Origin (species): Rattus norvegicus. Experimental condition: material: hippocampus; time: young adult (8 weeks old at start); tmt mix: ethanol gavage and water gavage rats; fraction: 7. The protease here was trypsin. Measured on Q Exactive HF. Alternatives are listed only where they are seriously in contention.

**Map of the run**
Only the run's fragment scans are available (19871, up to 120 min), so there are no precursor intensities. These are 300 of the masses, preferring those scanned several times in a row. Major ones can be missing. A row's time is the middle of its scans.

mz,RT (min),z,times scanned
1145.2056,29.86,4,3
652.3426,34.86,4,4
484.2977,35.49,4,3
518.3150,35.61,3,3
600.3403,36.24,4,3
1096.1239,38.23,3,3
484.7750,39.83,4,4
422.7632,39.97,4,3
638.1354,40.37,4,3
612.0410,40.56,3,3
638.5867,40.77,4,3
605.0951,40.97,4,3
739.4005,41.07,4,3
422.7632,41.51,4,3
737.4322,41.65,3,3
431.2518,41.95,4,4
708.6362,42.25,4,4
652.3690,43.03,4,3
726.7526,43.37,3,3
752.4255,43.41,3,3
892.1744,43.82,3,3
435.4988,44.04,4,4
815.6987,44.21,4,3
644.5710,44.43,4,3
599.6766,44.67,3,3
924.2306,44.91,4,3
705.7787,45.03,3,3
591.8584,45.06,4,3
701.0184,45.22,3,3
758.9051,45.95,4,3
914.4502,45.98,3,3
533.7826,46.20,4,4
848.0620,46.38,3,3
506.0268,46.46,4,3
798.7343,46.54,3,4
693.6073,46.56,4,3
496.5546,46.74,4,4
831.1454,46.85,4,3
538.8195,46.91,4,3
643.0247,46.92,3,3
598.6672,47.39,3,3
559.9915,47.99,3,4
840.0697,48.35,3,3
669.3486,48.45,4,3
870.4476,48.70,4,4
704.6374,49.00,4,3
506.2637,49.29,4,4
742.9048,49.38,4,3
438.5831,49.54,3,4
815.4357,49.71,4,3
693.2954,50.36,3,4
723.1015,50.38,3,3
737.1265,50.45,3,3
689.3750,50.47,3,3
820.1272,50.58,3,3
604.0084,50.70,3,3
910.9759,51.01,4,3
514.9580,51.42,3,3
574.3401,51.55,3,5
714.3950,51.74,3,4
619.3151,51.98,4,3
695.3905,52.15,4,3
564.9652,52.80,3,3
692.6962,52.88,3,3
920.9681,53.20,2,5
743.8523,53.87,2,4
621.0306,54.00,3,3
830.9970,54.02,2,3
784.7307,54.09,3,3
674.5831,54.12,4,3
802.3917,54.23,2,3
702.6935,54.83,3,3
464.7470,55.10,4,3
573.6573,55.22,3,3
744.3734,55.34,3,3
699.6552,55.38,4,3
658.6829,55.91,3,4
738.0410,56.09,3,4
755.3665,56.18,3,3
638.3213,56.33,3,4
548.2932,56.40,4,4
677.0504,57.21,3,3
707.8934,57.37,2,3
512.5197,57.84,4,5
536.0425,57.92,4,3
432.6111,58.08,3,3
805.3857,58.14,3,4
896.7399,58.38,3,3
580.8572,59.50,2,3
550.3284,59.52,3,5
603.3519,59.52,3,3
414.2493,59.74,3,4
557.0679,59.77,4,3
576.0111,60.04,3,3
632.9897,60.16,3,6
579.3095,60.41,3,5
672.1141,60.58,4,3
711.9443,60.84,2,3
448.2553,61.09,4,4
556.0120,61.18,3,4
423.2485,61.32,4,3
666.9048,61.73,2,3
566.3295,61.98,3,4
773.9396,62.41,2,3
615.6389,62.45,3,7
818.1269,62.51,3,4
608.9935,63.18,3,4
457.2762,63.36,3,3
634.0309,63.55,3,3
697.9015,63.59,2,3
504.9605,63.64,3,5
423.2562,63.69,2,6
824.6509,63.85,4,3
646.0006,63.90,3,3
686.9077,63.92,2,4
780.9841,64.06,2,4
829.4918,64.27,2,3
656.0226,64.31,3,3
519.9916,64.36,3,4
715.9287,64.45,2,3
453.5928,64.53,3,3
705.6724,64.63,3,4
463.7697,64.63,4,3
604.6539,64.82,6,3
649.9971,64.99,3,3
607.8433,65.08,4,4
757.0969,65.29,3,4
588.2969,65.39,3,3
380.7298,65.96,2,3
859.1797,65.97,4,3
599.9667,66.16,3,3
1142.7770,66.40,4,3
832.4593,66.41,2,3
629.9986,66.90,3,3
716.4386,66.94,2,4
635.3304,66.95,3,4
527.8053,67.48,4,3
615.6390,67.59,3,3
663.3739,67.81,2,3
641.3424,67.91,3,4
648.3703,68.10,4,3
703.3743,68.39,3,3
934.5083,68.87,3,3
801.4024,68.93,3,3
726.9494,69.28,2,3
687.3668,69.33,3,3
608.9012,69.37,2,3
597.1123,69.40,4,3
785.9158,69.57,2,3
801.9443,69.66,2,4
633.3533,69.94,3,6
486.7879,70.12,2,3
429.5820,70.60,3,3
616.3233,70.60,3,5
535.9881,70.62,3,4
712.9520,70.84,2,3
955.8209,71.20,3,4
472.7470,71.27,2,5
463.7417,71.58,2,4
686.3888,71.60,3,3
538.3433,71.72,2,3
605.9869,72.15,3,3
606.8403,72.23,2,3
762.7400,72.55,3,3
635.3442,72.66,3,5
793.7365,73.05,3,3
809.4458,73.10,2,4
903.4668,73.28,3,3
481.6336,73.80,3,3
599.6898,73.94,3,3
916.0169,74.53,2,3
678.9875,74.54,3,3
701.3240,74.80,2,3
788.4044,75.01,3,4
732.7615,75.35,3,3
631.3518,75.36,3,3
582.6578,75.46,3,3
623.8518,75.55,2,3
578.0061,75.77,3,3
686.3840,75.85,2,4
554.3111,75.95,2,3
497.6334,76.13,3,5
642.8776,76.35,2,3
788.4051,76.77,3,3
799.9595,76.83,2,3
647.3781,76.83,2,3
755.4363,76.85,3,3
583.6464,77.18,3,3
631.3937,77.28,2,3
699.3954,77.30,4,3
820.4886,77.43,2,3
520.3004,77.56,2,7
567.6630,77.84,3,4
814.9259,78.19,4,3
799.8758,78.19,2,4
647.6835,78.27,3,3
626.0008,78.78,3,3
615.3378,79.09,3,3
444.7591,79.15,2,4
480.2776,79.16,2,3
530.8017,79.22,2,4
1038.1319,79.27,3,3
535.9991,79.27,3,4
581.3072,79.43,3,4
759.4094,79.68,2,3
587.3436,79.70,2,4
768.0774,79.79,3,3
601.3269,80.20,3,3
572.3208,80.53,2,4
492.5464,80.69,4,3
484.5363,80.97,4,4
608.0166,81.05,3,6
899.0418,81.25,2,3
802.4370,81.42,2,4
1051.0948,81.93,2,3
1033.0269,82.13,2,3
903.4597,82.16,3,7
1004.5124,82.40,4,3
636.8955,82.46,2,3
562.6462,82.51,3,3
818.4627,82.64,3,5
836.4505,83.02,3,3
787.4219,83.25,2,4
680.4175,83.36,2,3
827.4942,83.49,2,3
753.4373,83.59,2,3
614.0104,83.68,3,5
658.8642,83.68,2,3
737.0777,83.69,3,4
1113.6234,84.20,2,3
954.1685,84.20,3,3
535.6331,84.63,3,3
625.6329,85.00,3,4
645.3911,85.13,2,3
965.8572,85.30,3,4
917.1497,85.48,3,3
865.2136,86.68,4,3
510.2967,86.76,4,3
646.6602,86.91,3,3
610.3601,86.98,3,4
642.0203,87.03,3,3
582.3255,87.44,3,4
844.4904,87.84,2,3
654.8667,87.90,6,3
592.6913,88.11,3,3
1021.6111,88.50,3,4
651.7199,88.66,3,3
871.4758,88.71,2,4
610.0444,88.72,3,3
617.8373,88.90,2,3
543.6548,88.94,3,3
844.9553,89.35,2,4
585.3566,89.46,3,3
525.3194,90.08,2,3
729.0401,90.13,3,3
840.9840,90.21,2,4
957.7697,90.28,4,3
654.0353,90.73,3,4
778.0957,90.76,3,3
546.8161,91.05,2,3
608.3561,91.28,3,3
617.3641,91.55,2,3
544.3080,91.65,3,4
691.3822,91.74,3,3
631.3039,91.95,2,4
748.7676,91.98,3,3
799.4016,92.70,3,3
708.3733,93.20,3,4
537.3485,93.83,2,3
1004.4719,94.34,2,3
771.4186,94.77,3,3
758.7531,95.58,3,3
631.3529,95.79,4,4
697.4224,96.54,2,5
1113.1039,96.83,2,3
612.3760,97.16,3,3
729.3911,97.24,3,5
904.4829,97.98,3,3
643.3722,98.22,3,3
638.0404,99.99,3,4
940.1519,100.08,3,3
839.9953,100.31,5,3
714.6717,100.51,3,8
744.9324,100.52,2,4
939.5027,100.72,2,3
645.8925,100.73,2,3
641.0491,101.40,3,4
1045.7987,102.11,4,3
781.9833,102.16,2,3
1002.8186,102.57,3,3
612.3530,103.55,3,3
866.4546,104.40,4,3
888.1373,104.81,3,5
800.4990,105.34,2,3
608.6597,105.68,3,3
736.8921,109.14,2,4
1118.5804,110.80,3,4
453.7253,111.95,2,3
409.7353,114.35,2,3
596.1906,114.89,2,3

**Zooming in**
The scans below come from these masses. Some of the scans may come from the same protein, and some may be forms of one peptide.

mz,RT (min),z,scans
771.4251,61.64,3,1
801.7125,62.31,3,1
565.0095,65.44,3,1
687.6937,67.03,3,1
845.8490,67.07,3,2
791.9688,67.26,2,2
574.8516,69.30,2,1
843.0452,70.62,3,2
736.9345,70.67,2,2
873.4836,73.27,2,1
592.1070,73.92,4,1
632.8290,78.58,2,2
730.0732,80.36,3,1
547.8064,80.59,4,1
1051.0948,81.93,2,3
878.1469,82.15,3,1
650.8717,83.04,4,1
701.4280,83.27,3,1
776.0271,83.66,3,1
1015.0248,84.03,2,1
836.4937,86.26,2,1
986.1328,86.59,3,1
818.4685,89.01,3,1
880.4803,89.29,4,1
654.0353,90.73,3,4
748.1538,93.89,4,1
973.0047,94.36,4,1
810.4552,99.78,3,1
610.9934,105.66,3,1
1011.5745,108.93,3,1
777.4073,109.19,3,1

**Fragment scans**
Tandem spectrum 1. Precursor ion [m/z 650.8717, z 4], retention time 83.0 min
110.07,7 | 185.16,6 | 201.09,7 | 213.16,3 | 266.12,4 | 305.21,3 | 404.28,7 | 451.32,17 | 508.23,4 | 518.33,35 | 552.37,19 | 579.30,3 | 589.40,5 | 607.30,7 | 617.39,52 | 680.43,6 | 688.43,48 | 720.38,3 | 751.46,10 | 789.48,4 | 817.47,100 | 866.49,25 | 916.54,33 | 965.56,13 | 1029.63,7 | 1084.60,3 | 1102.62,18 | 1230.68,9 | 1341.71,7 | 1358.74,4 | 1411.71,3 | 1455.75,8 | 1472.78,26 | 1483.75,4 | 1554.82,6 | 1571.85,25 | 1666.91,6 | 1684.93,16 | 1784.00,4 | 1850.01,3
Peptide call: [TMTpro]-VNVAEVLVNQGAHVDAQTK[TMTpro]
ID confidence: 99%
Protein: Ankyrin-3 (Ank3, O70511)
Fragment assignments:
  451.32 y1
  552.37 y2
  680.43 y3
  751.46 y4
  866.49 y5
  965.56 y6
  1102.62 y7
  1230.68 y9
  1358.74 y10
  1472.78 y11
  1571.85 y12
  1684.93 y13
  1784.00 y14
  404.28 b1
  518.33 b2
  617.39 b3
  688.43 b4
  817.47 b5
  916.54 b6
  1029.63 b7
  1850.01 b15
  1084.60 y7-H2O
  1341.71 y10-NH3
  1455.75 y11-NH3
  1554.82 y12-NH3
  1666.91 y13-H2O
  589.40 a3
  789.48 a5
  185.16 int. VL-CO
  201.09 int. AE
  213.16 int. VL
  266.12 int. GAH
  110.07 H immonium
  305.21 cleaved tag

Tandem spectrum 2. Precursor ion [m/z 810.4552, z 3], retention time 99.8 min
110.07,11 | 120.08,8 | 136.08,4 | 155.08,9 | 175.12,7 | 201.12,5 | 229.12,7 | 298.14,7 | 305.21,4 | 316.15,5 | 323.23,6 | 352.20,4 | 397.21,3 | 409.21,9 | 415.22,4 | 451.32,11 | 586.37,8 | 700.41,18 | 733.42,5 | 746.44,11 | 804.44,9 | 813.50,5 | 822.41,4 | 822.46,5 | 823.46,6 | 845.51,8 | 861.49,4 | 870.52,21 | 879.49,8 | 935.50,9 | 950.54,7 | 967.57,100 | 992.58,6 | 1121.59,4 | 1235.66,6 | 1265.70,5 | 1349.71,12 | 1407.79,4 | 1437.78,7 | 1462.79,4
Peptide call: no confident match

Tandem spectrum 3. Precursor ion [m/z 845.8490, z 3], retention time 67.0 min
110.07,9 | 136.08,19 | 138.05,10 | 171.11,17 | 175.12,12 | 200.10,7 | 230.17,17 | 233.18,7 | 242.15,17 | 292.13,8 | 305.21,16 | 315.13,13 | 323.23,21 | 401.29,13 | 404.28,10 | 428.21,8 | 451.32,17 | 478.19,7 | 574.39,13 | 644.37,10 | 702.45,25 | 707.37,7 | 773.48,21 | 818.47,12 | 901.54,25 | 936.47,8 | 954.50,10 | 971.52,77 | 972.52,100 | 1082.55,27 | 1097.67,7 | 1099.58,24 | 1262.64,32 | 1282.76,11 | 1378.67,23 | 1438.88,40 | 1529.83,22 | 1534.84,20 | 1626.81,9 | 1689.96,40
Peptide call: [TMTpro]-VGLQAQPVPEETVK[TMTpro]K[TMTpro]
ID confidence: 99%
Protein: Ankyrin-3 (Ank3, O70511)
Fragment assignments:
  451.32 y1
  1438.88 y7
  404.28 b1
  574.39 b3
  702.45 b4
  773.48 b5
  901.54 b6
  1097.67 b8
  305.21 cleaved tag

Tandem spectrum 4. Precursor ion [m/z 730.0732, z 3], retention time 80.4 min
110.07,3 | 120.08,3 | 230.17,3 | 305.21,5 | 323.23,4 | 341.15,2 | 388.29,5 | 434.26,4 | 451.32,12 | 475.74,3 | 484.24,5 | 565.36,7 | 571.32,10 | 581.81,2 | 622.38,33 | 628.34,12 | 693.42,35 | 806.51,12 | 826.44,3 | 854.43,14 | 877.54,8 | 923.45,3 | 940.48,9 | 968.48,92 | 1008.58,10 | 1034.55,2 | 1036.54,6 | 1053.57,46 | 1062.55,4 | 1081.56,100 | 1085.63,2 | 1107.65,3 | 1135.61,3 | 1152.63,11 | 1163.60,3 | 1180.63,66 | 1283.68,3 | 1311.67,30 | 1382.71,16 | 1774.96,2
Peptide call: [TMTpro]-EHGPENIVMAIAGNK[TMTpro]
ID confidence: 99%
Protein: Ras-related protein Rab-31 (Rab31, Q6GQP4)
Fragment assignments:
  451.32 y1
  565.36 y2
  622.38 y3
  693.42 y4
  806.51 y5
  877.54 y6
  1008.58 y7
  1107.65 y8
  434.26 b1
  571.32 b2
  628.34 b3
  854.43 b5
  968.48 b6
  1081.56 b7
  1180.63 b8
  1311.67 b9
  1382.71 b10
  475.74 b6-H2O++
  1163.60 b8-NH3
  581.81 b8-H2O++
  826.44 a5
  940.48 a6
  1053.57 a7
  1152.63 a8
  1283.68 a9
  341.15 int. PEN
  110.07 H immonium
  305.21 cleaved tag

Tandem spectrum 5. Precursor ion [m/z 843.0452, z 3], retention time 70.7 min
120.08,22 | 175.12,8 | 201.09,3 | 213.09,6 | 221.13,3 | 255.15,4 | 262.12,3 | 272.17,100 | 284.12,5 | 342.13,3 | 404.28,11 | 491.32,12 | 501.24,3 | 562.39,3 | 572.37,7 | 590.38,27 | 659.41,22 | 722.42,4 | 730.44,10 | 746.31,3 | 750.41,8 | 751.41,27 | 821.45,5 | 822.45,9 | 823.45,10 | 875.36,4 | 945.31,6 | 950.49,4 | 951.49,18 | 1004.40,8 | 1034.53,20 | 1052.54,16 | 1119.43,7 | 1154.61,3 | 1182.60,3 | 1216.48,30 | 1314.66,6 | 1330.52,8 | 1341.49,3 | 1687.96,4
Peptide call: [TMTpro]-VSVC[Carbamidomethyl]AETFNPDEEEDNDPR
ID confidence: 99%
Protein: cAMP-dependent protein kinase type II-alpha regulatory subunit (Prkar2a, P12368)
Fragment assignments:
  175.12 y1
  272.17 y2
  501.24 y4
  404.28 b1
  491.32 b2
  590.38 b3
  750.41 b4
  821.45 b5
  950.49 b6
  255.15 y2-NH3
  572.37 b3-H2O
  562.39 a3
  722.42 a4
  201.09 int. AE
  213.09 int. PD
  262.12 int. FN
  342.13 int. PDE
  120.08 F immonium

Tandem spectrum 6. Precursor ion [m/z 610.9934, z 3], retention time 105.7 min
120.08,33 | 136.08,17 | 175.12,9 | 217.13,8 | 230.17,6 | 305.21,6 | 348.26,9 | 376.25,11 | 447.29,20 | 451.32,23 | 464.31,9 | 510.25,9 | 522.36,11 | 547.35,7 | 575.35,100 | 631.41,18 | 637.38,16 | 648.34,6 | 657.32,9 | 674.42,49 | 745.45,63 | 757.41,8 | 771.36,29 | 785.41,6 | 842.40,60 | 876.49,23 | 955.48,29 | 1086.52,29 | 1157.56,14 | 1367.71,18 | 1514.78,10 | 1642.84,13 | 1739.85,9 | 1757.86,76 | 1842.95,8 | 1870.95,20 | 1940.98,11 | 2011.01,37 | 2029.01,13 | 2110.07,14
Peptide call: [TMTpro]-AAQVAMIANFMGFR
ID confidence: 99%
Protein: Angiotensinogen (Agt, P01015)
Fragment assignments:
  175.12 y1
  510.25 y4
  657.32 y5
  771.36 y6
  842.40 y7
  955.48 y8
  1086.52 y9
  1157.56 y10
  376.25 b1
  447.29 b2
  575.35 b3
  674.42 b4
  745.45 b5
  876.49 b6
  348.26 a1
  547.35 a3
  120.08 F immonium
  305.21 cleaved tag

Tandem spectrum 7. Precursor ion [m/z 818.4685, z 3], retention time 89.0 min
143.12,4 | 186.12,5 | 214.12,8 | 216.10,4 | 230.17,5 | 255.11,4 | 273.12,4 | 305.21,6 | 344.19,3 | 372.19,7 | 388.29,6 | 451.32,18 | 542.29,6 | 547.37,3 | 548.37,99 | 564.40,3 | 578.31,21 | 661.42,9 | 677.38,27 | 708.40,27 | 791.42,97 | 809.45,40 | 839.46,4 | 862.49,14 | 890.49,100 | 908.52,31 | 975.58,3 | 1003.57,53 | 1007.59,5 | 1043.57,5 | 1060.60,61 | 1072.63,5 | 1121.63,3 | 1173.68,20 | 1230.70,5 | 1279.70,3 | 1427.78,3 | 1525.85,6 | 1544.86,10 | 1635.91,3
Peptide call: [TMTpro]-GSEVNVIGIGTNVVTC[Carbamidomethyl]PK[TMTpro] at M+1
ID confidence: 90%
Protein: Nicotinate phosphoribosyltransferase (Naprt, G3V709)
Fragment assignments:
  451.32 y1
  548.37 y2
  708.40 y3
  809.45 y4
  908.52 y5
  1007.59 y6
  1121.63 y7
  1279.70 y9
  578.31 b3
  677.38 b4
  791.42 b5
  890.49 b6
  1003.57 b7
  1060.60 b8
  1173.68 b9
  1230.70 b10
  1544.86 b13
  1043.57 b8-NH3
  1427.78 b12-H2O
  862.49 a6
  975.58 a7
  186.12 int. VN-CO
  214.12 int. VN
  216.10 int. TN
  255.11 int. GTN-H2O
  273.12 int. GTN
  372.19 int. GTNV
  305.21 cleaved tag

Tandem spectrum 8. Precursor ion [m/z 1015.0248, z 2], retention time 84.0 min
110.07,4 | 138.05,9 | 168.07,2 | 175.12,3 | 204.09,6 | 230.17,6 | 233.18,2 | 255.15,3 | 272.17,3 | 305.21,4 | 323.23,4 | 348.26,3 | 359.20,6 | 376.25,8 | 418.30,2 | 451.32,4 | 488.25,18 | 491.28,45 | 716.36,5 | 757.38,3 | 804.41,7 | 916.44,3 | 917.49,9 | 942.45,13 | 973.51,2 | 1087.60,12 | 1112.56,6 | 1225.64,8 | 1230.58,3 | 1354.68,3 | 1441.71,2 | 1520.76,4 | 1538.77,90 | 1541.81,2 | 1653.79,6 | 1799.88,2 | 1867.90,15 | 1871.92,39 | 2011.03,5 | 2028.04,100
Peptide call: [TMTpro]-ADPSELVAPELDESPR
ID confidence: 99%
Protein: Calcium uptake protein 3, mitochondrial (Micu3, A0A8I6A2H6)
Fragment assignments:
  175.12 y1
  272.17 y2
  359.20 y3
  488.25 y4
  716.36 y6
  942.45 y8
  1112.56 y10
  1225.64 y11
  1354.68 y12
  1441.71 y13
  1538.77 y14
  1653.79 y15
  376.25 b1
  491.28 b2
  804.41 b5
  917.49 b6
  1087.60 b8
  1541.81 b12
  255.15 y2-NH3
  1520.76 y14-H2O
  348.26 a1
  305.21 cleaved tag

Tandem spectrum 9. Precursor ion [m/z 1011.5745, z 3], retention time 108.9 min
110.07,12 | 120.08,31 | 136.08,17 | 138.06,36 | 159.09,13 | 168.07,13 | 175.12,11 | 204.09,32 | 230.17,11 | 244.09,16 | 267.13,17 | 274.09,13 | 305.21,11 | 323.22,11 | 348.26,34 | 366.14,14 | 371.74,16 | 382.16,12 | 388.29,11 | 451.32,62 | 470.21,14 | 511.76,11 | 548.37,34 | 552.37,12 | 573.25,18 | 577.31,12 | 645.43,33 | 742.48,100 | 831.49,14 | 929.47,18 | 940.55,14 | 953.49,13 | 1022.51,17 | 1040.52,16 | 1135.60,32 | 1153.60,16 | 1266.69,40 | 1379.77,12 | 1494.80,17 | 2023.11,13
Peptide call: [TMTpro]-FLDSEGSLLLDLLQLAEEPPPK[TMTpro]
ID confidence: 90%
Protein: Nicotinate phosphoribosyltransferase (Naprt, G3V709)
Fragment assignments:
  451.32 y1
  548.37 y2
  645.43 y3
  323.22 y3++
  742.48 y4
  371.74 y4++
  953.49 b6
  1040.52 b7
  1153.60 b8
  1266.69 b9
  1379.77 b10
  1494.80 b11
  1022.51 b7-H2O
  1135.60 b8-H2O
  120.08 F immonium
  305.21 cleaved tag

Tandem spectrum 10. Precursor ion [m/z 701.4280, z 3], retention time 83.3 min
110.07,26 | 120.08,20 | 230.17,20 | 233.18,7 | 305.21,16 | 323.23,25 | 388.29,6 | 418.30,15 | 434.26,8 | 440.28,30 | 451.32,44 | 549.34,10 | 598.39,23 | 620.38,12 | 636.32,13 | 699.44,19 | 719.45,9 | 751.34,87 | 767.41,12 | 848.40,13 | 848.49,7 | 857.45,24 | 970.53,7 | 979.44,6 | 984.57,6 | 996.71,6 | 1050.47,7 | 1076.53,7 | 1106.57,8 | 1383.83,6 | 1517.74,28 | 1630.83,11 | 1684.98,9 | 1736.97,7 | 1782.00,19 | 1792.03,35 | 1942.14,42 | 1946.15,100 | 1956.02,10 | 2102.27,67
Peptide call: [TMTpro]-LMAVEEELK[TMTpro]K[TMTpro]
ID confidence: 99%
Protein: RAS protein activator like 2 (Rasal2, A0A8I6ABU3)
Fragment assignments:
  451.32 y1
  996.71 y3
  1383.83 y6
  1684.98 y9
  418.30 b1
  549.34 b2
  620.38 b3
  719.45 b4
  848.49 b5
  1106.57 b7
  2102.27 prec
  305.21 cleaved tag

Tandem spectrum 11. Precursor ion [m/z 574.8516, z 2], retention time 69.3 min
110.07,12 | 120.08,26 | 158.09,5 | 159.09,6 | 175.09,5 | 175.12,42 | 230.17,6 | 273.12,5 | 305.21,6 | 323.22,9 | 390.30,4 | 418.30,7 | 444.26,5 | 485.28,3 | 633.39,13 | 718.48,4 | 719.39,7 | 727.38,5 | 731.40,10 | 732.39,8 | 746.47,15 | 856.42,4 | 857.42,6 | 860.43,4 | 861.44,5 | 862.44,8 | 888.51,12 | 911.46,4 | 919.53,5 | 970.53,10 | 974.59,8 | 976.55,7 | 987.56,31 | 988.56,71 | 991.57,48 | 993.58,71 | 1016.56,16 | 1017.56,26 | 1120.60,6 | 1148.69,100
Peptide call: [TMTpro]-ITGGLLDR
ID confidence: 99%
Protein: Ankyrin-3 (Ank3, O70511)
Fragment assignments:
  175.12 y1
  731.40 y7
  418.30 b1
  633.39 b4
  746.47 b5
  974.59 b7
  158.09 y1-NH3
  273.12 y2-NH3
  390.30 a1
  718.48 a5
  1148.69 prec
  305.21 cleaved tag

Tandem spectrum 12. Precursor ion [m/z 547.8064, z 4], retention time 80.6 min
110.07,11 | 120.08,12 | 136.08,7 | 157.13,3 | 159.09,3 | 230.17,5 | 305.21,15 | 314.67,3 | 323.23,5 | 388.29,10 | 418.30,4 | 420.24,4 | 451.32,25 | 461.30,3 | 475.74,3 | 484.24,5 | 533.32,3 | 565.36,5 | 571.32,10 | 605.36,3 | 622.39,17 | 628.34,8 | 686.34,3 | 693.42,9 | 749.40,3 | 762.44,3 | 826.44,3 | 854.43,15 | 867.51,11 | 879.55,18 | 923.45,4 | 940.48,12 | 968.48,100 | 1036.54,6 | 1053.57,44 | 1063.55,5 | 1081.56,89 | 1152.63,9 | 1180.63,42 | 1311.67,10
Same neutral mass as scan 4, in a different charge state and at about the same time. The peaks in common include that scan's b6, b7, b8, b9, y1, y2, y3 and y4.
Peptide call: [TMTpro]-EHGPENIVMAIAGNK[TMTpro]
ID confidence: 99%
Protein: Ras-related protein Rab-31 (Rab31, Q6GQP4)
Fragment assignments:
  451.32 y1
  565.36 y2
  622.39 y3
  693.42 y4
  571.32 b2
  628.34 b3
  314.67 b3++
  854.43 b5
  968.48 b6
  1081.56 b7
  1180.63 b8
  1311.67 b9
  605.36 y3-NH3
  475.74 b6-H2O++
  1063.55 b7-H2O
  826.44 a5
  940.48 a6
  1053.57 a7
  1152.63 a8
  110.07 H immonium
  305.21 cleaved tag

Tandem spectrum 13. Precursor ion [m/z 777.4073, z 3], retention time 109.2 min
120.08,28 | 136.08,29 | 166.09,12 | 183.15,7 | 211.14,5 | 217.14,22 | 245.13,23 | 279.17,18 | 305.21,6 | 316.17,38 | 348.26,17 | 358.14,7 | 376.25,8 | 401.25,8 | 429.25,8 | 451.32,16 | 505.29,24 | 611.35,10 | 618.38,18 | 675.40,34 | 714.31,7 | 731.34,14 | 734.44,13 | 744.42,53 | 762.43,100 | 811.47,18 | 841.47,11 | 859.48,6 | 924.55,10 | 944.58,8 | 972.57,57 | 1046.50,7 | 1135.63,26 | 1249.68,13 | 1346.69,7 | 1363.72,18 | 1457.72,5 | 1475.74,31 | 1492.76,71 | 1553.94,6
Peptide call: [TMTpro]-AELGSPLYNNEPFAIMLF
ID confidence: 99%
Protein: Striatin-interacting protein 1 (Strip1, G3V8E2)
Fragment assignments:
  166.09 y1
  279.17 y2
  376.25 b1
  505.29 b2
  618.38 b3
  675.40 b4
  762.43 b5
  859.48 b6
  972.57 b7
  1135.63 b8
  1249.68 b9
  1363.72 b10
  1492.76 b11
  744.42 b5-H2O
  841.47 b6-H2O
  1346.69 b10-NH3
  1475.74 b11-NH3
  348.26 a1
  734.44 a5
  944.58 a7
  183.15 int. PL-CO
  211.14 int. PL
  245.13 int. PF
  316.17 int. PFA
  358.14 int. NNE
  429.25 int. PFAI
  731.34 int. PLYNNE
  120.08 F immonium
  136.08 Y immonium
  305.21 cleaved tag

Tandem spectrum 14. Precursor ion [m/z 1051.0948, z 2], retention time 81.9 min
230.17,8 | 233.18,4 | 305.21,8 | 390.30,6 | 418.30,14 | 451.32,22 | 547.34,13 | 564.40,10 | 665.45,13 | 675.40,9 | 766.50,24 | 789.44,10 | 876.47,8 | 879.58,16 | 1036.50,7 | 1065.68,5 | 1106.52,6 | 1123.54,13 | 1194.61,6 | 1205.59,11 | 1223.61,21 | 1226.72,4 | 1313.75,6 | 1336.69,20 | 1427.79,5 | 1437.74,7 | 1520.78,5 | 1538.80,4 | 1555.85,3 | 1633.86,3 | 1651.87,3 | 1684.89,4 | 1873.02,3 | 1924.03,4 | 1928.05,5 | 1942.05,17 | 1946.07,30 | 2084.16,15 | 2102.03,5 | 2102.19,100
Peptide call: [TMTpro]-LEQNSC[Carbamidomethyl]SVITTLK[TMTpro]
ID confidence: 99%
Protein: WD repeat and FYVE domain-containing protein 1 (Wdfy1, A0A0G2K3L8)
Fragment assignments:
  451.32 y1
  564.40 y2
  665.45 y3
  766.50 y4
  879.58 y5
  1065.68 y7
  418.30 b1
  547.34 b2
  675.40 b3
  789.44 b4
  876.47 b5
  1036.50 b6
  1123.54 b7
  390.30 a1
  305.21 cleaved tag

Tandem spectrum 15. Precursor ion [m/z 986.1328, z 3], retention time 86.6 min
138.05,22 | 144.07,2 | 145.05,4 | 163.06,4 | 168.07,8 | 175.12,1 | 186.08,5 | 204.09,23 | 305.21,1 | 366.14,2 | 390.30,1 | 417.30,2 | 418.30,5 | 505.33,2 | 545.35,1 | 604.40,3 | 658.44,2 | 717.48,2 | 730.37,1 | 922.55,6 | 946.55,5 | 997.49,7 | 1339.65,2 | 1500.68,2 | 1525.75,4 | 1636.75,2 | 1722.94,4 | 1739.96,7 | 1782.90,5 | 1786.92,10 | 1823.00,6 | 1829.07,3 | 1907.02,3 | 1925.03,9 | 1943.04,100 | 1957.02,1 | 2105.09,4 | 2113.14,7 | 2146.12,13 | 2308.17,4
Peptide call: [TMTpro]-ISVLNDGTLN[Glycan:HexNAc2Hex5]FSR
ID confidence: 90%
Protein: Leucine-rich repeat-containing protein 4 (Lrrc4, Q45R42)
Fragment assignments:
  175.12 y1
  418.30 b1
  505.33 b2
  604.40 b3
  717.48 b4
  946.55 b6
  390.30 a1
  138.05 oxonium HexNAc fragment
  144.07 oxonium HexNAc fragment
  168.07 oxonium HexNAc-2H2O
  186.08 oxonium HexNAc-H2O
  204.09 oxonium HexNAc
  366.14 oxonium HexHexNAc
  1739.96 Y0
  1943.04 Y1
  2146.12 Y2
  2308.17 Y3
  305.21 cleaved tag

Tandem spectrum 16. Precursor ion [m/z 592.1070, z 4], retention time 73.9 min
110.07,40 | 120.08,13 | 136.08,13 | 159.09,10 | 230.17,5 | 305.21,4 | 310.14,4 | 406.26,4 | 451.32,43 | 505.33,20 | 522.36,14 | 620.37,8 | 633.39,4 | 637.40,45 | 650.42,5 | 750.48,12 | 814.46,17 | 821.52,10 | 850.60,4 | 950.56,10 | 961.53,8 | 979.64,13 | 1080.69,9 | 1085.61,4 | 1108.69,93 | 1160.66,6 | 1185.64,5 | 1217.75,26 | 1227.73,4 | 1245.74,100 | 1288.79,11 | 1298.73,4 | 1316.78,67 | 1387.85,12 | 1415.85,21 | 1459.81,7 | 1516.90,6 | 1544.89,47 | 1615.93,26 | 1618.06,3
Peptide call: [TMTpro]-K[TMTpro]LEEHAVEALWK[TMTpro]
ID confidence: 99%
Protein: Tuberin (Tsc2, P49816)
Fragment assignments:
  451.32 y1
  637.40 y2
  750.48 y3
  821.52 y4
  950.56 y5
  850.60 b2
  979.64 b3
  1108.69 b4
  1245.74 b5
  1316.78 b6
  1415.85 b7
  1544.89 b8
  1615.93 b9
  620.37 y2-NH3
  1227.73 b5-H2O
  1080.69 a4
  1217.75 a5
  1288.79 a6
  1387.85 a7
  1516.90 a8
  110.07 H immonium
  159.09 W immonium
  305.21 cleaved tag

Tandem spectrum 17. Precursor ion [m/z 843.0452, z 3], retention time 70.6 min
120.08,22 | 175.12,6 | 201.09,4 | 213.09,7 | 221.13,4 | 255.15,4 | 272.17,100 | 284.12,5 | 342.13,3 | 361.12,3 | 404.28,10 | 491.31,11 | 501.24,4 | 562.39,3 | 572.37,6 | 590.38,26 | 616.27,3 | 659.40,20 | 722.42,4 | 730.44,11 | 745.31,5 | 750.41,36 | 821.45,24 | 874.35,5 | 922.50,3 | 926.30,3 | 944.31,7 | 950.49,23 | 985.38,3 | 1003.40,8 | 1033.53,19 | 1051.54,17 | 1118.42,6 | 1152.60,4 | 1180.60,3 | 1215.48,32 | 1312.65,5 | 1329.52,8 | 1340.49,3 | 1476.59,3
Same precursor as scan 5 and at about the same time. Recurring here: scan 5's b2, b3, b4, b5, b6, y1, y2 and y4.
Peptide call: [TMTpro]-VSVC[Carbamidomethyl]AETFNPDEEEDNDPR
ID confidence: 99%
Protein: cAMP-dependent protein kinase type II-alpha regulatory subunit (Prkar2a, P12368)
Fragment assignments:
  175.12 y1
  272.17 y2
  501.24 y4
  616.27 y5
  745.31 y6
  874.35 y7
  1003.40 y8
  1118.42 y9
  1215.48 y10
  1329.52 y11
  1476.59 y12
  404.28 b1
  491.31 b2
  590.38 b3
  750.41 b4
  821.45 b5
  950.49 b6
  1051.54 b7
  1312.65 b9
  255.15 y2-NH3
  985.38 y8-H2O
  572.37 b3-H2O
  1033.53 b7-H2O
  1180.60 b8-H2O
  562.39 a3
  722.42 a4
  922.50 a6
  201.09 int. AE
  213.09 int. PD
  342.13 int. PDE
  361.12 int. C[Carbamidomethyl]AE
  120.08 F immonium

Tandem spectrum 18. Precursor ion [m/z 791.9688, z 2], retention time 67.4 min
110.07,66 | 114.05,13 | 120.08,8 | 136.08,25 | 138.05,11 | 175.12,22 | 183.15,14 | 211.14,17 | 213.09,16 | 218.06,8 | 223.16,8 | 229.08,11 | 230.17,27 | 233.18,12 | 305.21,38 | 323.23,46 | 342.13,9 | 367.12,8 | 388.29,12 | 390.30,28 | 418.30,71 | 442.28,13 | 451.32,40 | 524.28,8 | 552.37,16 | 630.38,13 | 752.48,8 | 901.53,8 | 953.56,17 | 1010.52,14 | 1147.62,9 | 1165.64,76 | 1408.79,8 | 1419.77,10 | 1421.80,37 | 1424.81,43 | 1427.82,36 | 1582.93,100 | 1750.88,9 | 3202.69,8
Peptide call: [TMTpro]-LPDSNSLTK[TMTpro]
ID confidence: 99%
Protein: Ankyrin-3 (Ank3, O70511)
Fragment assignments:
  451.32 y1
  552.37 y2
  752.48 y4
  953.56 y6
  1165.64 y8
  418.30 b1
  630.38 b3
  1147.62 y8-H2O
  390.30 a1
  1582.93 prec
  305.21 cleaved tag

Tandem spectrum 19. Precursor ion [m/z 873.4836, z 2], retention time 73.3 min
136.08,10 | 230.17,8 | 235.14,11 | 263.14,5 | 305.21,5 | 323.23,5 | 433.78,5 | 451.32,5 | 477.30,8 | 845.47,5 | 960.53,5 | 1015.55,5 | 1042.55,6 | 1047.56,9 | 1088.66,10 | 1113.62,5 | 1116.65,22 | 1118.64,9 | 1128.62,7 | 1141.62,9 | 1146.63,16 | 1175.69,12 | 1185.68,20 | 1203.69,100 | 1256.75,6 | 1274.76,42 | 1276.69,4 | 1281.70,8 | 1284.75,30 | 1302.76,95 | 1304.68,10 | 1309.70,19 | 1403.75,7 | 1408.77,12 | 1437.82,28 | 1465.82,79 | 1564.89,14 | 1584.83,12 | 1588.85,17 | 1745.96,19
Peptide call: [TMTpro]-K[TMTpro]ESYSVYVY
ID confidence: 99%
Protein: Histone H2B type 1 (Q00715)
Fragment assignments:
  1116.65 b4
  1203.69 b5
  1302.76 b6
  1465.82 b7
  1564.89 b8
  263.14 y2-H2O
  1185.68 b5-H2O
  1284.75 b6-H2O
  1088.66 a4
  1175.69 a5
  1274.76 a6
  1437.82 a7
  1745.96 prec
  136.08 Y immonium
  305.21 cleaved tag

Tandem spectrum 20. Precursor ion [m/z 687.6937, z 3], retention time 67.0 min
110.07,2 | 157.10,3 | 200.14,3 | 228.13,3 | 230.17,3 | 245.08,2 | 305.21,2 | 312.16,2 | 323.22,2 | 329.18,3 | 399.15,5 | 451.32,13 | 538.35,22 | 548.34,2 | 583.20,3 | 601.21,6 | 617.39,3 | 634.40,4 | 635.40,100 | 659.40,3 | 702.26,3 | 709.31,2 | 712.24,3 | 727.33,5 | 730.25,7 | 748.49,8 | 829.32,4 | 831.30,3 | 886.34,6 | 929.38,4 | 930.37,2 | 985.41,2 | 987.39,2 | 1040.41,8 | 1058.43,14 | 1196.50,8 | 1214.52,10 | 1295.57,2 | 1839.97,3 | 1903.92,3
Peptide call: QVTPDGESDEVGVIPSK[TMTpro]
ID confidence: 99%
Protein: Disks large homolog 1 (Dlg1, Q62696)
Fragment assignments:
  451.32 y1
  538.35 y2
  635.40 y3
  748.49 y4
  228.13 b2
  329.18 b3
  727.33 b7
  929.38 b9
  1058.43 b10
  1214.52 b12
  617.39 y3-H2O
  312.16 b3-NH3
  709.31 b7-H2O
  1040.41 b10-H2O
  1196.50 b12-H2O
  1295.57 b13-H2O
  200.14 a2
  157.10 int. VG
  245.08 int. DE
  399.15 int. PDGE
  601.21 int. PDGESD
  305.21 cleaved tag

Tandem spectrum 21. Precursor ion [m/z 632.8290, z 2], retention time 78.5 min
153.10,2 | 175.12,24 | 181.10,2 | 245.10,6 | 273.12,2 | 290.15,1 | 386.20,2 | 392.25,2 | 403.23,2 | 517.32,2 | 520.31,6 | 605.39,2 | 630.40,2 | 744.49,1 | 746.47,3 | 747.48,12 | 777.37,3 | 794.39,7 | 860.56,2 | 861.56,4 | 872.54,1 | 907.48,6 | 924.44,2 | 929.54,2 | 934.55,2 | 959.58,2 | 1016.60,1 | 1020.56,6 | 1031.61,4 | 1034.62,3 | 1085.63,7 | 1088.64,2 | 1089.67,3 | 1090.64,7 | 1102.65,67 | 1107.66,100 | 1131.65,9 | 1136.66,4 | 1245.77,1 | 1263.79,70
Peptide call: [Acetyl]-AMILGYWNVR
ID confidence: 90%
Protein: Glutathione S-transferase (Gstm3, A6HUW7)
Fragment assignments:
  175.12 y1
  794.39 y6
  907.48 y7
  1020.56 y8
  245.10 b2
  777.37 y6-NH3

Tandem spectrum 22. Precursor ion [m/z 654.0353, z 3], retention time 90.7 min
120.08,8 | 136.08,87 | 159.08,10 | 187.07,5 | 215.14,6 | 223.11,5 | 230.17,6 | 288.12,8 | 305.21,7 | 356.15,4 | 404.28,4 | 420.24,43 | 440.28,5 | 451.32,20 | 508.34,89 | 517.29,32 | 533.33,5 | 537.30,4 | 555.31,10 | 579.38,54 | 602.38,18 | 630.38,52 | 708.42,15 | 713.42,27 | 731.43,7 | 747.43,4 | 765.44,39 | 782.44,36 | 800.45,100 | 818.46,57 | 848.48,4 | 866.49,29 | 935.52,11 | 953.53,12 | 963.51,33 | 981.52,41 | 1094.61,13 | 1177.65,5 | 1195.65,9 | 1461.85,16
Peptide call: [TMTpro]-DPITSYLTGEAGK[TMTpro]
ID confidence: 99%
Protein: Ankyrin-3 (Ank3, O70511)
Fragment assignments:
  451.32 y1
  508.34 y2
  579.38 y3
  708.42 y4
  765.44 y5
  866.49 y6
  420.24 b1
  517.29 b2
  630.38 b3
  731.43 b4
  818.46 b5
  981.52 b6
  1094.61 b7
  1195.65 b8
  747.43 y5-H2O
  848.48 y6-H2O
  713.42 b4-H2O
  800.45 b5-H2O
  963.51 b6-H2O
  1177.65 b8-H2O
  602.38 a3
  953.53 a6
  159.08 int. TG
  187.07 int. GE
  215.14 int. IT
  288.12 int. TGE
  136.08 Y immonium
  305.21 cleaved tag

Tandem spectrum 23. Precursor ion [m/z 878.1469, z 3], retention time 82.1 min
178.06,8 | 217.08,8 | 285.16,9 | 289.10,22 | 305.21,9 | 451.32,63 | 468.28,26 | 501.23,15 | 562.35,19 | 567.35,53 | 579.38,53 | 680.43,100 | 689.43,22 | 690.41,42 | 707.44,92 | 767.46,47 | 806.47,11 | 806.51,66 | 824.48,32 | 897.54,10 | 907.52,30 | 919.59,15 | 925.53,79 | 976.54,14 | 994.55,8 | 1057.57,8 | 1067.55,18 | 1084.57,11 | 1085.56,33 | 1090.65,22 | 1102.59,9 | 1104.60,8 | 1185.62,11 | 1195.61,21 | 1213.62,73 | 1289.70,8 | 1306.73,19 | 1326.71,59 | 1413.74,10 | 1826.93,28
Peptide call: [TMTpro]-YVISGTC[Carbamidomethyl]QISEGNLVQQK[TMTpro]
ID confidence: 99%
Protein: Microtubule-associated protein (Map4, A0A8I5ZRQ1)
Fragment assignments:
  451.32 y1
  579.38 y2
  707.44 y3
  806.51 y4
  919.59 y5
  1090.65 y7
  1306.73 y9
  468.28 b1
  567.35 b2
  680.43 b3
  767.46 b4
  824.48 b5
  925.53 b6
  1085.56 b7
  1213.62 b8
  1326.71 b9
  1413.74 b10
  1826.93 b14
  562.35 y2-NH3
  689.43 y3-H2O
  690.41 y3-NH3
  1289.70 y9-NH3
  806.47 b5-H2O
  907.52 b6-H2O
  1067.55 b7-H2O
  1195.61 b8-H2O
  897.54 a6
  1057.57 a7
  1185.62 a8
  217.08 int. SE
  285.16 int. GNL
  289.10 int. C[Carbamidomethyl]Q
  305.21 cleaved tag

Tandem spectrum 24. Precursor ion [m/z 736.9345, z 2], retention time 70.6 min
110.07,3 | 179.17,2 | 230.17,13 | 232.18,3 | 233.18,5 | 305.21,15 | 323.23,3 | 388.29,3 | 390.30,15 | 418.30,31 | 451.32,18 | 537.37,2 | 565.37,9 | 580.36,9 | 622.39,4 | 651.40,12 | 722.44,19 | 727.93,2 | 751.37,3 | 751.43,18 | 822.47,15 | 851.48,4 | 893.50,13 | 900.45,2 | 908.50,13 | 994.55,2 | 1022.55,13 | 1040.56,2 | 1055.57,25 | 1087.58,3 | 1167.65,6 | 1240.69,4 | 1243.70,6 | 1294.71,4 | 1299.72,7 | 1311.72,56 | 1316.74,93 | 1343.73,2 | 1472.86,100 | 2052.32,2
Peptide call: [TMTpro]-IFGEAAEK[TMTpro]
ID confidence: 99%
Protein: Neurofibromin (Nf1, P97526)
Fragment assignments:
  451.32 y1
  580.36 y2
  651.40 y3
  722.44 y4
  851.48 y5
  908.50 y6
  1055.57 y7
  418.30 b1
  565.37 b2
  622.39 b3
  751.43 b4
  822.47 b5
  893.50 b6
  1022.55 b7
  390.30 a1
  537.37 a2
  994.55 a7
  727.93 prec-H2O++
  1472.86 prec
  305.21 cleaved tag

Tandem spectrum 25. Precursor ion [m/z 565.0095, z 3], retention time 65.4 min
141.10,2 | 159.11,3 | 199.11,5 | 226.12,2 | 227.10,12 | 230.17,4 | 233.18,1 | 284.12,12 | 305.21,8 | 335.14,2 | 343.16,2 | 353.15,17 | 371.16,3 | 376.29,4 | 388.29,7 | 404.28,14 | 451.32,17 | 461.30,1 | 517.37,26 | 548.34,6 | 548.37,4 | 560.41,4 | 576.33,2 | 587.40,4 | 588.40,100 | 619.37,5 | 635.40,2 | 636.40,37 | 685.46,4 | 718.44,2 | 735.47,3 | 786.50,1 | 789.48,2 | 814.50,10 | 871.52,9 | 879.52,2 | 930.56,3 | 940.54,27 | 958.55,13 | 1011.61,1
Peptide call: [TMTpro]-VLAPEGSVANK[TMTpro]
ID confidence: 99%
Protein: Ras GTPase-activating protein-binding protein 1 (G3bp1, D3ZYS7)
Fragment assignments:
  451.32 y1
  636.40 y3
  735.47 y4
  879.52 y6
  404.28 b1
  517.37 b2
  588.40 b3
  685.46 b4
  814.50 b5
  871.52 b6
  958.55 b7
  548.34 y2-NH3
  619.37 y3-NH3
  718.44 y4-NH3
  940.54 b7-H2O
  376.29 a1
  560.41 a3
  786.50 a5
  930.56 a7
  199.11 int. PE-CO
  227.10 int. PE
  284.12 int. PEG
  371.16 int. PEGS
  305.21 cleaved tag

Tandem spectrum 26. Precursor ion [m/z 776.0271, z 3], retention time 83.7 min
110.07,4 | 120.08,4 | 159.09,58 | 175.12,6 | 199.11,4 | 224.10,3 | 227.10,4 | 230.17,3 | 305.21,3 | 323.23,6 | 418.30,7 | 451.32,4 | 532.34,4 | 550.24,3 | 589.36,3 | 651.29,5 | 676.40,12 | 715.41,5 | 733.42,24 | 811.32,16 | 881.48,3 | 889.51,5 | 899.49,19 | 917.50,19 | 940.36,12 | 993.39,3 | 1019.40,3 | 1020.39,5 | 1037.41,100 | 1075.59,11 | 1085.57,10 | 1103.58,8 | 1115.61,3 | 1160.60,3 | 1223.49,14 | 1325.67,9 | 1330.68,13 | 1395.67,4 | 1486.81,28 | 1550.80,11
Peptide call: [TMTpro]-LNGSGPSWWPEC[Carbamidomethyl]TC[Carbamidomethyl]TNR
ID confidence: 99%
Protein: Disks large homolog 3 (Dlg3, Q62936)
Fragment assignments:
  175.12 y1
  550.24 y4
  651.29 y5
  811.32 y6
  940.36 y7
  1037.41 y8
  1223.49 y9
  418.30 b1
  532.34 b2
  589.36 b3
  676.40 b4
  733.42 b5
  917.50 b7
  1103.58 b8
  1019.40 y8-H2O
  1020.39 y8-NH3
  715.41 b5-H2O
  899.49 b7-H2O
  1085.57 b8-H2O
  889.51 a7
  1075.59 a8
  199.11 int. PE-CO
  227.10 int. PE
  159.09 W immonium
  305.21 cleaved tag

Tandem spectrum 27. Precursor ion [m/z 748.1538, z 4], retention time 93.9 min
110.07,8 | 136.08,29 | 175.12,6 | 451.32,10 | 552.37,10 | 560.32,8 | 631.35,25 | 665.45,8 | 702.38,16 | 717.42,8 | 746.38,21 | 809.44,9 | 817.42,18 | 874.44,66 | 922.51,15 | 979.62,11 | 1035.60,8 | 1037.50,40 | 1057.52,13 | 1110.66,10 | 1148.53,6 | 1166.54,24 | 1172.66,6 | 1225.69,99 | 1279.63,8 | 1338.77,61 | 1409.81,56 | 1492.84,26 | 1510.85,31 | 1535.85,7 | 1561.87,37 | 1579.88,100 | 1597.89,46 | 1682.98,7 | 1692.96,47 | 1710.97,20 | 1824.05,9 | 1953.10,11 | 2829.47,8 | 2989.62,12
Peptide call: [TMTpro]-K[TMTpro]NQMDIATSLLEYGADANAVTR
ID confidence: 99%
Protein: Ankyrin-3 (Ank3, O70511)
Fragment assignments:
  175.12 y1
  560.32 y5
  631.35 y6
  746.38 y7
  817.42 y8
  874.44 y9
  1037.50 y10
  1166.54 y11
  1279.63 y12
  979.62 b3
  1110.66 b4
  1225.69 b5
  1338.77 b6
  1409.81 b7
  1510.85 b8
  1597.89 b9
  1710.97 b10
  1824.05 b11
  1953.10 b12
  1148.53 y11-H2O
  1492.84 b8-H2O
  1579.88 b9-H2O
  1692.96 b10-H2O
  1682.98 a10
  136.08 Y immonium

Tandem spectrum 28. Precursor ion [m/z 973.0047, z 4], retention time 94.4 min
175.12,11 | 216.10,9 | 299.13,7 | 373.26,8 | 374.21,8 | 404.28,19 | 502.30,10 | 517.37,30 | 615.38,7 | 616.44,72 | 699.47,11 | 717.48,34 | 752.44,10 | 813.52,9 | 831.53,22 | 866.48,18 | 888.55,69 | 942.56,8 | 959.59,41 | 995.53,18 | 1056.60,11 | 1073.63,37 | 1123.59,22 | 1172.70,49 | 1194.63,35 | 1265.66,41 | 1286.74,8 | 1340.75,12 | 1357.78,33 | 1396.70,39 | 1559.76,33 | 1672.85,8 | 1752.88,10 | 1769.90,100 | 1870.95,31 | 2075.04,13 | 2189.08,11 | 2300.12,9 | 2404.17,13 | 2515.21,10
Peptide call: [TMTpro]-VLVTNGANVNAQSQNGFTPLYMAAQENHLEVVR
ID confidence: 99%
Protein: Ankyrin-3 (Ank3, O70511)
Fragment assignments:
  175.12 y1
  373.26 y3
  502.30 y4
  615.38 y5
  752.44 y6
  866.48 y7
  995.53 y8
  1123.59 y9
  1194.63 y10
  1265.66 y11
  1396.70 y12
  1559.76 y13
  1672.85 y14
  1769.90 y15
  1870.95 y16
  2075.04 y18
  2189.08 y19
  2404.17 y21
  404.28 b1
  517.37 b2
  616.44 b3
  717.48 b4
  831.53 b5
  888.55 b6
  959.59 b7
  1073.63 b8
  1172.70 b9
  1286.74 b10
  1357.78 b11
  1752.88 y15-NH3
  2300.12 y20-NH3
  2515.21 y22-NH3
  699.47 b4-H2O
  813.52 b5-H2O
  942.56 b7-NH3
  1056.60 b8-NH3
  1340.75 b11-NH3
  216.10 int. TN
  374.21 int. PLY

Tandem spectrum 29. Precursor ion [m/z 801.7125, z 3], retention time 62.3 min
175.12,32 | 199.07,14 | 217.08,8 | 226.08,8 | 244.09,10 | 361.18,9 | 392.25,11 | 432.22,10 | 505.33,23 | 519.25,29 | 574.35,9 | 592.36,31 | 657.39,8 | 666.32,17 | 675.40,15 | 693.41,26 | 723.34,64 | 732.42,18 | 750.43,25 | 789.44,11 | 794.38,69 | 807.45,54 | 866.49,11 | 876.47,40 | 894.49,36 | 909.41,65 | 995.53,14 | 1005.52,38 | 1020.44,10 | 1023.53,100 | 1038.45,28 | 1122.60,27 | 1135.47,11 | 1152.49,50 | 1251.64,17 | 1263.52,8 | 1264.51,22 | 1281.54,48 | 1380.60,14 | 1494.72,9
Peptide call: [TMTpro]-SLSTGGSEVENEDAGFSAADR
ID confidence: 99%
Protein: TBC1 domain family member 14 (Tbc1d14, Q5CD77)
Fragment assignments:
  175.12 y1
  361.18 y3
  432.22 y4
  519.25 y5
  666.32 y6
  723.34 y7
  794.38 y8
  909.41 y9
  1038.45 y10
  1152.49 y11
  1281.54 y12
  1380.60 y13
  392.25 b1
  505.33 b2
  592.36 b3
  693.41 b4
  750.43 b5
  807.45 b6
  894.49 b7
  1023.53 b8
  1122.60 b9
  1251.64 b10
  1494.72 b12
  1020.44 y10-H2O
  1135.47 y11-NH3
  1263.52 y12-H2O
  1264.51 y12-NH3
  574.35 b3-H2O
  675.40 b4-H2O
  732.42 b5-H2O
  789.44 b6-H2O
  876.47 b7-H2O
  1005.52 b8-H2O
  866.49 a7
  995.53 a8
  199.07 int. SE-H2O
  217.08 int. SE
  226.08 int. EN-H2O
  244.09 int. EN

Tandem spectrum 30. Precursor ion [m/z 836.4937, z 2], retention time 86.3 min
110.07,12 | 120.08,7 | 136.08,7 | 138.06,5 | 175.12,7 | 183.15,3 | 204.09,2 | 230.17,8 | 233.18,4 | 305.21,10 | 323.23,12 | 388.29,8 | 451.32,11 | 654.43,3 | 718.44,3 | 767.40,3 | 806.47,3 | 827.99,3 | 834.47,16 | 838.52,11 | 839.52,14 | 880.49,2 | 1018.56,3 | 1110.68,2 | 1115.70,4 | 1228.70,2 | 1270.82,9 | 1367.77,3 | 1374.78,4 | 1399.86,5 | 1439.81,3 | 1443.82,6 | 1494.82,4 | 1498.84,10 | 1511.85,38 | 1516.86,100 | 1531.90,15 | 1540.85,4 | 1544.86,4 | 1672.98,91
Peptide call: [Acetyl]-VMEK[TMTpro]PSPLLVGR
ID confidence: 90%
Protein: Ras GTPase-activating protein-binding protein 1 (G3bp1, D3ZYS7)
Fragment assignments:
  175.12 y1
  654.43 y6
  838.52 y8
  1270.82 y9
  1399.86 y10
  834.47 b4
  1018.56 b6
  1228.70 b8
  806.47 a4
  305.21 cleaved tag

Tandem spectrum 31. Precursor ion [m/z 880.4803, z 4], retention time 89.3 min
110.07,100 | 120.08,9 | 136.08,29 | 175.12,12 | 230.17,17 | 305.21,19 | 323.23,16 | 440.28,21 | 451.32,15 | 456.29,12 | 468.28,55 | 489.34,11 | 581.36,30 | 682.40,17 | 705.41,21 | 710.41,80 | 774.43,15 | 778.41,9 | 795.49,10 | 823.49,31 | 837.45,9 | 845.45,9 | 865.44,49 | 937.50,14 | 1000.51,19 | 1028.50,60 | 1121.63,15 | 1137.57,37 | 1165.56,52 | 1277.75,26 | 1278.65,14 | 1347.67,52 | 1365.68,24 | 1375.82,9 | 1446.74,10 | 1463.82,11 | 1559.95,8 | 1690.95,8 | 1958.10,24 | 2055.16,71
Peptide call: [TMTpro]-ALSEC[Carbamidomethyl]YHLSVPPAVNLADK[TMTpro]YPELPAR
ID confidence: 99%
Protein: Microtubule-associated protein (Map4, A0A8I5ZRQ1)
Fragment assignments:
  175.12 y1
  456.29 y4
  845.45 y7
  1277.75 y8
  1463.82 y10
  1690.95 y12
  1958.10 y15
  2055.16 y16
  489.34 b2
  705.41 b4
  865.44 b5
  1028.50 b6
  1165.56 b7
  1278.65 b8
  1365.68 b9
  1347.67 b9-H2O
  1446.74 b10-H2O
  837.45 a5
  1000.51 a6
  1137.57 a7
  110.07 H immonium
  136.08 Y immonium
  305.21 cleaved tag

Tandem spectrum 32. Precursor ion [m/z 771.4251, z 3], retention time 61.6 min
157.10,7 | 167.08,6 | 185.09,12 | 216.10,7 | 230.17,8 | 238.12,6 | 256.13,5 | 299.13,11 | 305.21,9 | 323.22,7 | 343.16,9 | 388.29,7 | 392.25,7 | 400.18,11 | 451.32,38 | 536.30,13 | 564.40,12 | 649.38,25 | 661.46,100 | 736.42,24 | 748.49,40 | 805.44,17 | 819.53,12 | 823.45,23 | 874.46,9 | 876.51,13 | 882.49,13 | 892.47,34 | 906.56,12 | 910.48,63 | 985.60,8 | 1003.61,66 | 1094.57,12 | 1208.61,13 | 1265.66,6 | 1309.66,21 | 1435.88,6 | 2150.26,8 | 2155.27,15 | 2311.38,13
Peptide call: [TMTpro]-SGSLSSSPSNTPSASPLK[TMTpro]
ID confidence: 99%
Protein: Ankyrin-3 (Ank3, O70511)
Fragment assignments:
  451.32 y1
  564.40 y2
  661.46 y3
  748.49 y4
  819.53 y5
  906.56 y6
  1003.61 y7
  392.25 b1
  536.30 b3
  649.38 b4
  736.42 b5
  823.45 b6
  910.48 b7
  1094.57 b9
  1208.61 b10
  1309.66 b11
  985.60 y7-H2O
  805.44 b6-H2O
  892.47 b7-H2O
  882.49 a7
  157.10 int. SP-CO
  167.08 int. SP-H2O
  185.09 int. SP
  216.10 int. NT
  238.12 int. PSA-H2O
  256.13 int. PSA
  299.13 int. PSN
  343.16 int. PSAS
  400.18 int. PSNT
  305.21 cleaved tag

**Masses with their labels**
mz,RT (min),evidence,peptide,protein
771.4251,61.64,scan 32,[TMTpro]-SGSLSSSPSNTPSASPLK[TMTpro],Ank3
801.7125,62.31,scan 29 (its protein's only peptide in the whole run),[TMTpro]-SLSTGGSEVENEDAGFSAADR,Tbc1d14 (rests on one peptide)
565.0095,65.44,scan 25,[TMTpro]-VLAPEGSVANK[TMTpro],G3bp1
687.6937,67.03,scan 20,QVTPDGESDEVGVIPSK[TMTpro],Dlg1
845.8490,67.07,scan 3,[TMTpro]-VGLQAQPVPEETVK[TMTpro]K[TMTpro],Ank3
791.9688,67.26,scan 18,[TMTpro]-LPDSNSLTK[TMTpro],Ank3
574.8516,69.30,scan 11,[TMTpro]-ITGGLLDR,Ank3
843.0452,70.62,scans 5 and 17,[TMTpro]-VSVC[Carbamidomethyl]AETFNPDEEEDNDPR,Prkar2a
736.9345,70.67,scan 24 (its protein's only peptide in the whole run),[TMTpro]-IFGEAAEK[TMTpro],Nf1 (rests on one peptide)
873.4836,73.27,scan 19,[TMTpro]-K[TMTpro]ESYSVYVY,Histone H2B type 1 (Q00715)
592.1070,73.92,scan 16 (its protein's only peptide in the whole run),[TMTpro]-K[TMTpro]LEEHAVEALWK[TMTpro],Tsc2 (rests on one peptide)
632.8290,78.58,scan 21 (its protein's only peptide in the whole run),[Acetyl]-AMILGYWNVR,Gstm3 (rests on one peptide)
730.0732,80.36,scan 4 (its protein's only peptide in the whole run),[TMTpro]-EHGPENIVMAIAGNK[TMTpro],Rab31 (rests on one peptide)
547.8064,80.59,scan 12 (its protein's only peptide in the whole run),[TMTpro]-EHGPENIVMAIAGNK[TMTpro],Rab31 (rests on one peptide)
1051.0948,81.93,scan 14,[TMTpro]-LEQNSC[Carbamidomethyl]SVITTLK[TMTpro],Wdfy1
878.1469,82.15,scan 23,[TMTpro]-YVISGTC[Carbamidomethyl]QISEGNLVQQK[TMTpro],Map4
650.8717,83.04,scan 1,[TMTpro]-VNVAEVLVNQGAHVDAQTK[TMTpro],Ank3
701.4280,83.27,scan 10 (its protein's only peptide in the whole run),[TMTpro]-LMAVEEELK[TMTpro]K[TMTpro],Rasal2 (rests on one peptide)
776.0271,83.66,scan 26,[TMTpro]-LNGSGPSWWPEC[Carbamidomethyl]TC[Carbamidomethyl]TNR,Dlg3
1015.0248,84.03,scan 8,[TMTpro]-ADPSELVAPELDESPR,Micu3
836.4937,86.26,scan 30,[Acetyl]-VMEK[TMTpro]PSPLLVGR,G3bp1
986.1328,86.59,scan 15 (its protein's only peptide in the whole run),[TMTpro]-ISVLNDGTLN[Glycan:HexNAc2Hex5]FSR,Lrrc4 (rests on one peptide)
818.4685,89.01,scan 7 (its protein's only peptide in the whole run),[TMTpro]-GSEVNVIGIGTNVVTC[Carbamidomethyl]PK[TMTpro] at M+1,Naprt (rests on one peptide)
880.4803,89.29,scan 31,[TMTpro]-ALSEC[Carbamidomethyl]YHLSVPPAVNLADK[TMTpro]YPELPAR,Map4
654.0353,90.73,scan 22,[TMTpro]-DPITSYLTGEAGK[TMTpro],Ank3
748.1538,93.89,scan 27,[TMTpro]-K[TMTpro]NQMDIATSLLEYGADANAVTR,Ank3
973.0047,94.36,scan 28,[TMTpro]-VLVTNGANVNAQSQNGFTPLYMAAQENHLEVVR,Ank3
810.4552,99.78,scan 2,unknown,-
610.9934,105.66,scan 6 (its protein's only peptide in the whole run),[TMTpro]-AAQVAMIANFMGFR,Agt (rests on one peptide)
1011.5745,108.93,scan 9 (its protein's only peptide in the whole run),[TMTpro]-FLDSEGSLLLDLLQLAEEPPPK[TMTpro],Naprt (rests on one peptide)
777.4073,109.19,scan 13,[TMTpro]-AELGSPLYNNEPFAIMLF,Strip1

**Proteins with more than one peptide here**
- Scans 1, 3, 11, 18, 22, 27, 28 and 32: 8 peptides of Ankyrin-3 (Ank3, O70511). These scans cover residues 125-157, 649-670, 718-736, 1185-1199, 1520-1537, 1839-1847, 2464-2471 and 2481-2493 of its 2622 residues.
- Scans 7 and 9: 2 peptides of Nicotinate phosphoribosyltransferase (Naprt, G3V709). These scans cover residues 370-387 and 426-447 of its 538 residues.
- Scans 23 and 31: 2 peptides of Microtubule-associated protein (Map4, A0A8I5ZRQ1). These scans cover residues 112-129 and 302-327 of its 904 residues.
- Scans 25 and 30: 2 peptides of Ras GTPase-activating protein-binding protein 1 (G3bp1, D3ZYS7). These scans cover residues 2-13 and 113-123 of its 465 residues.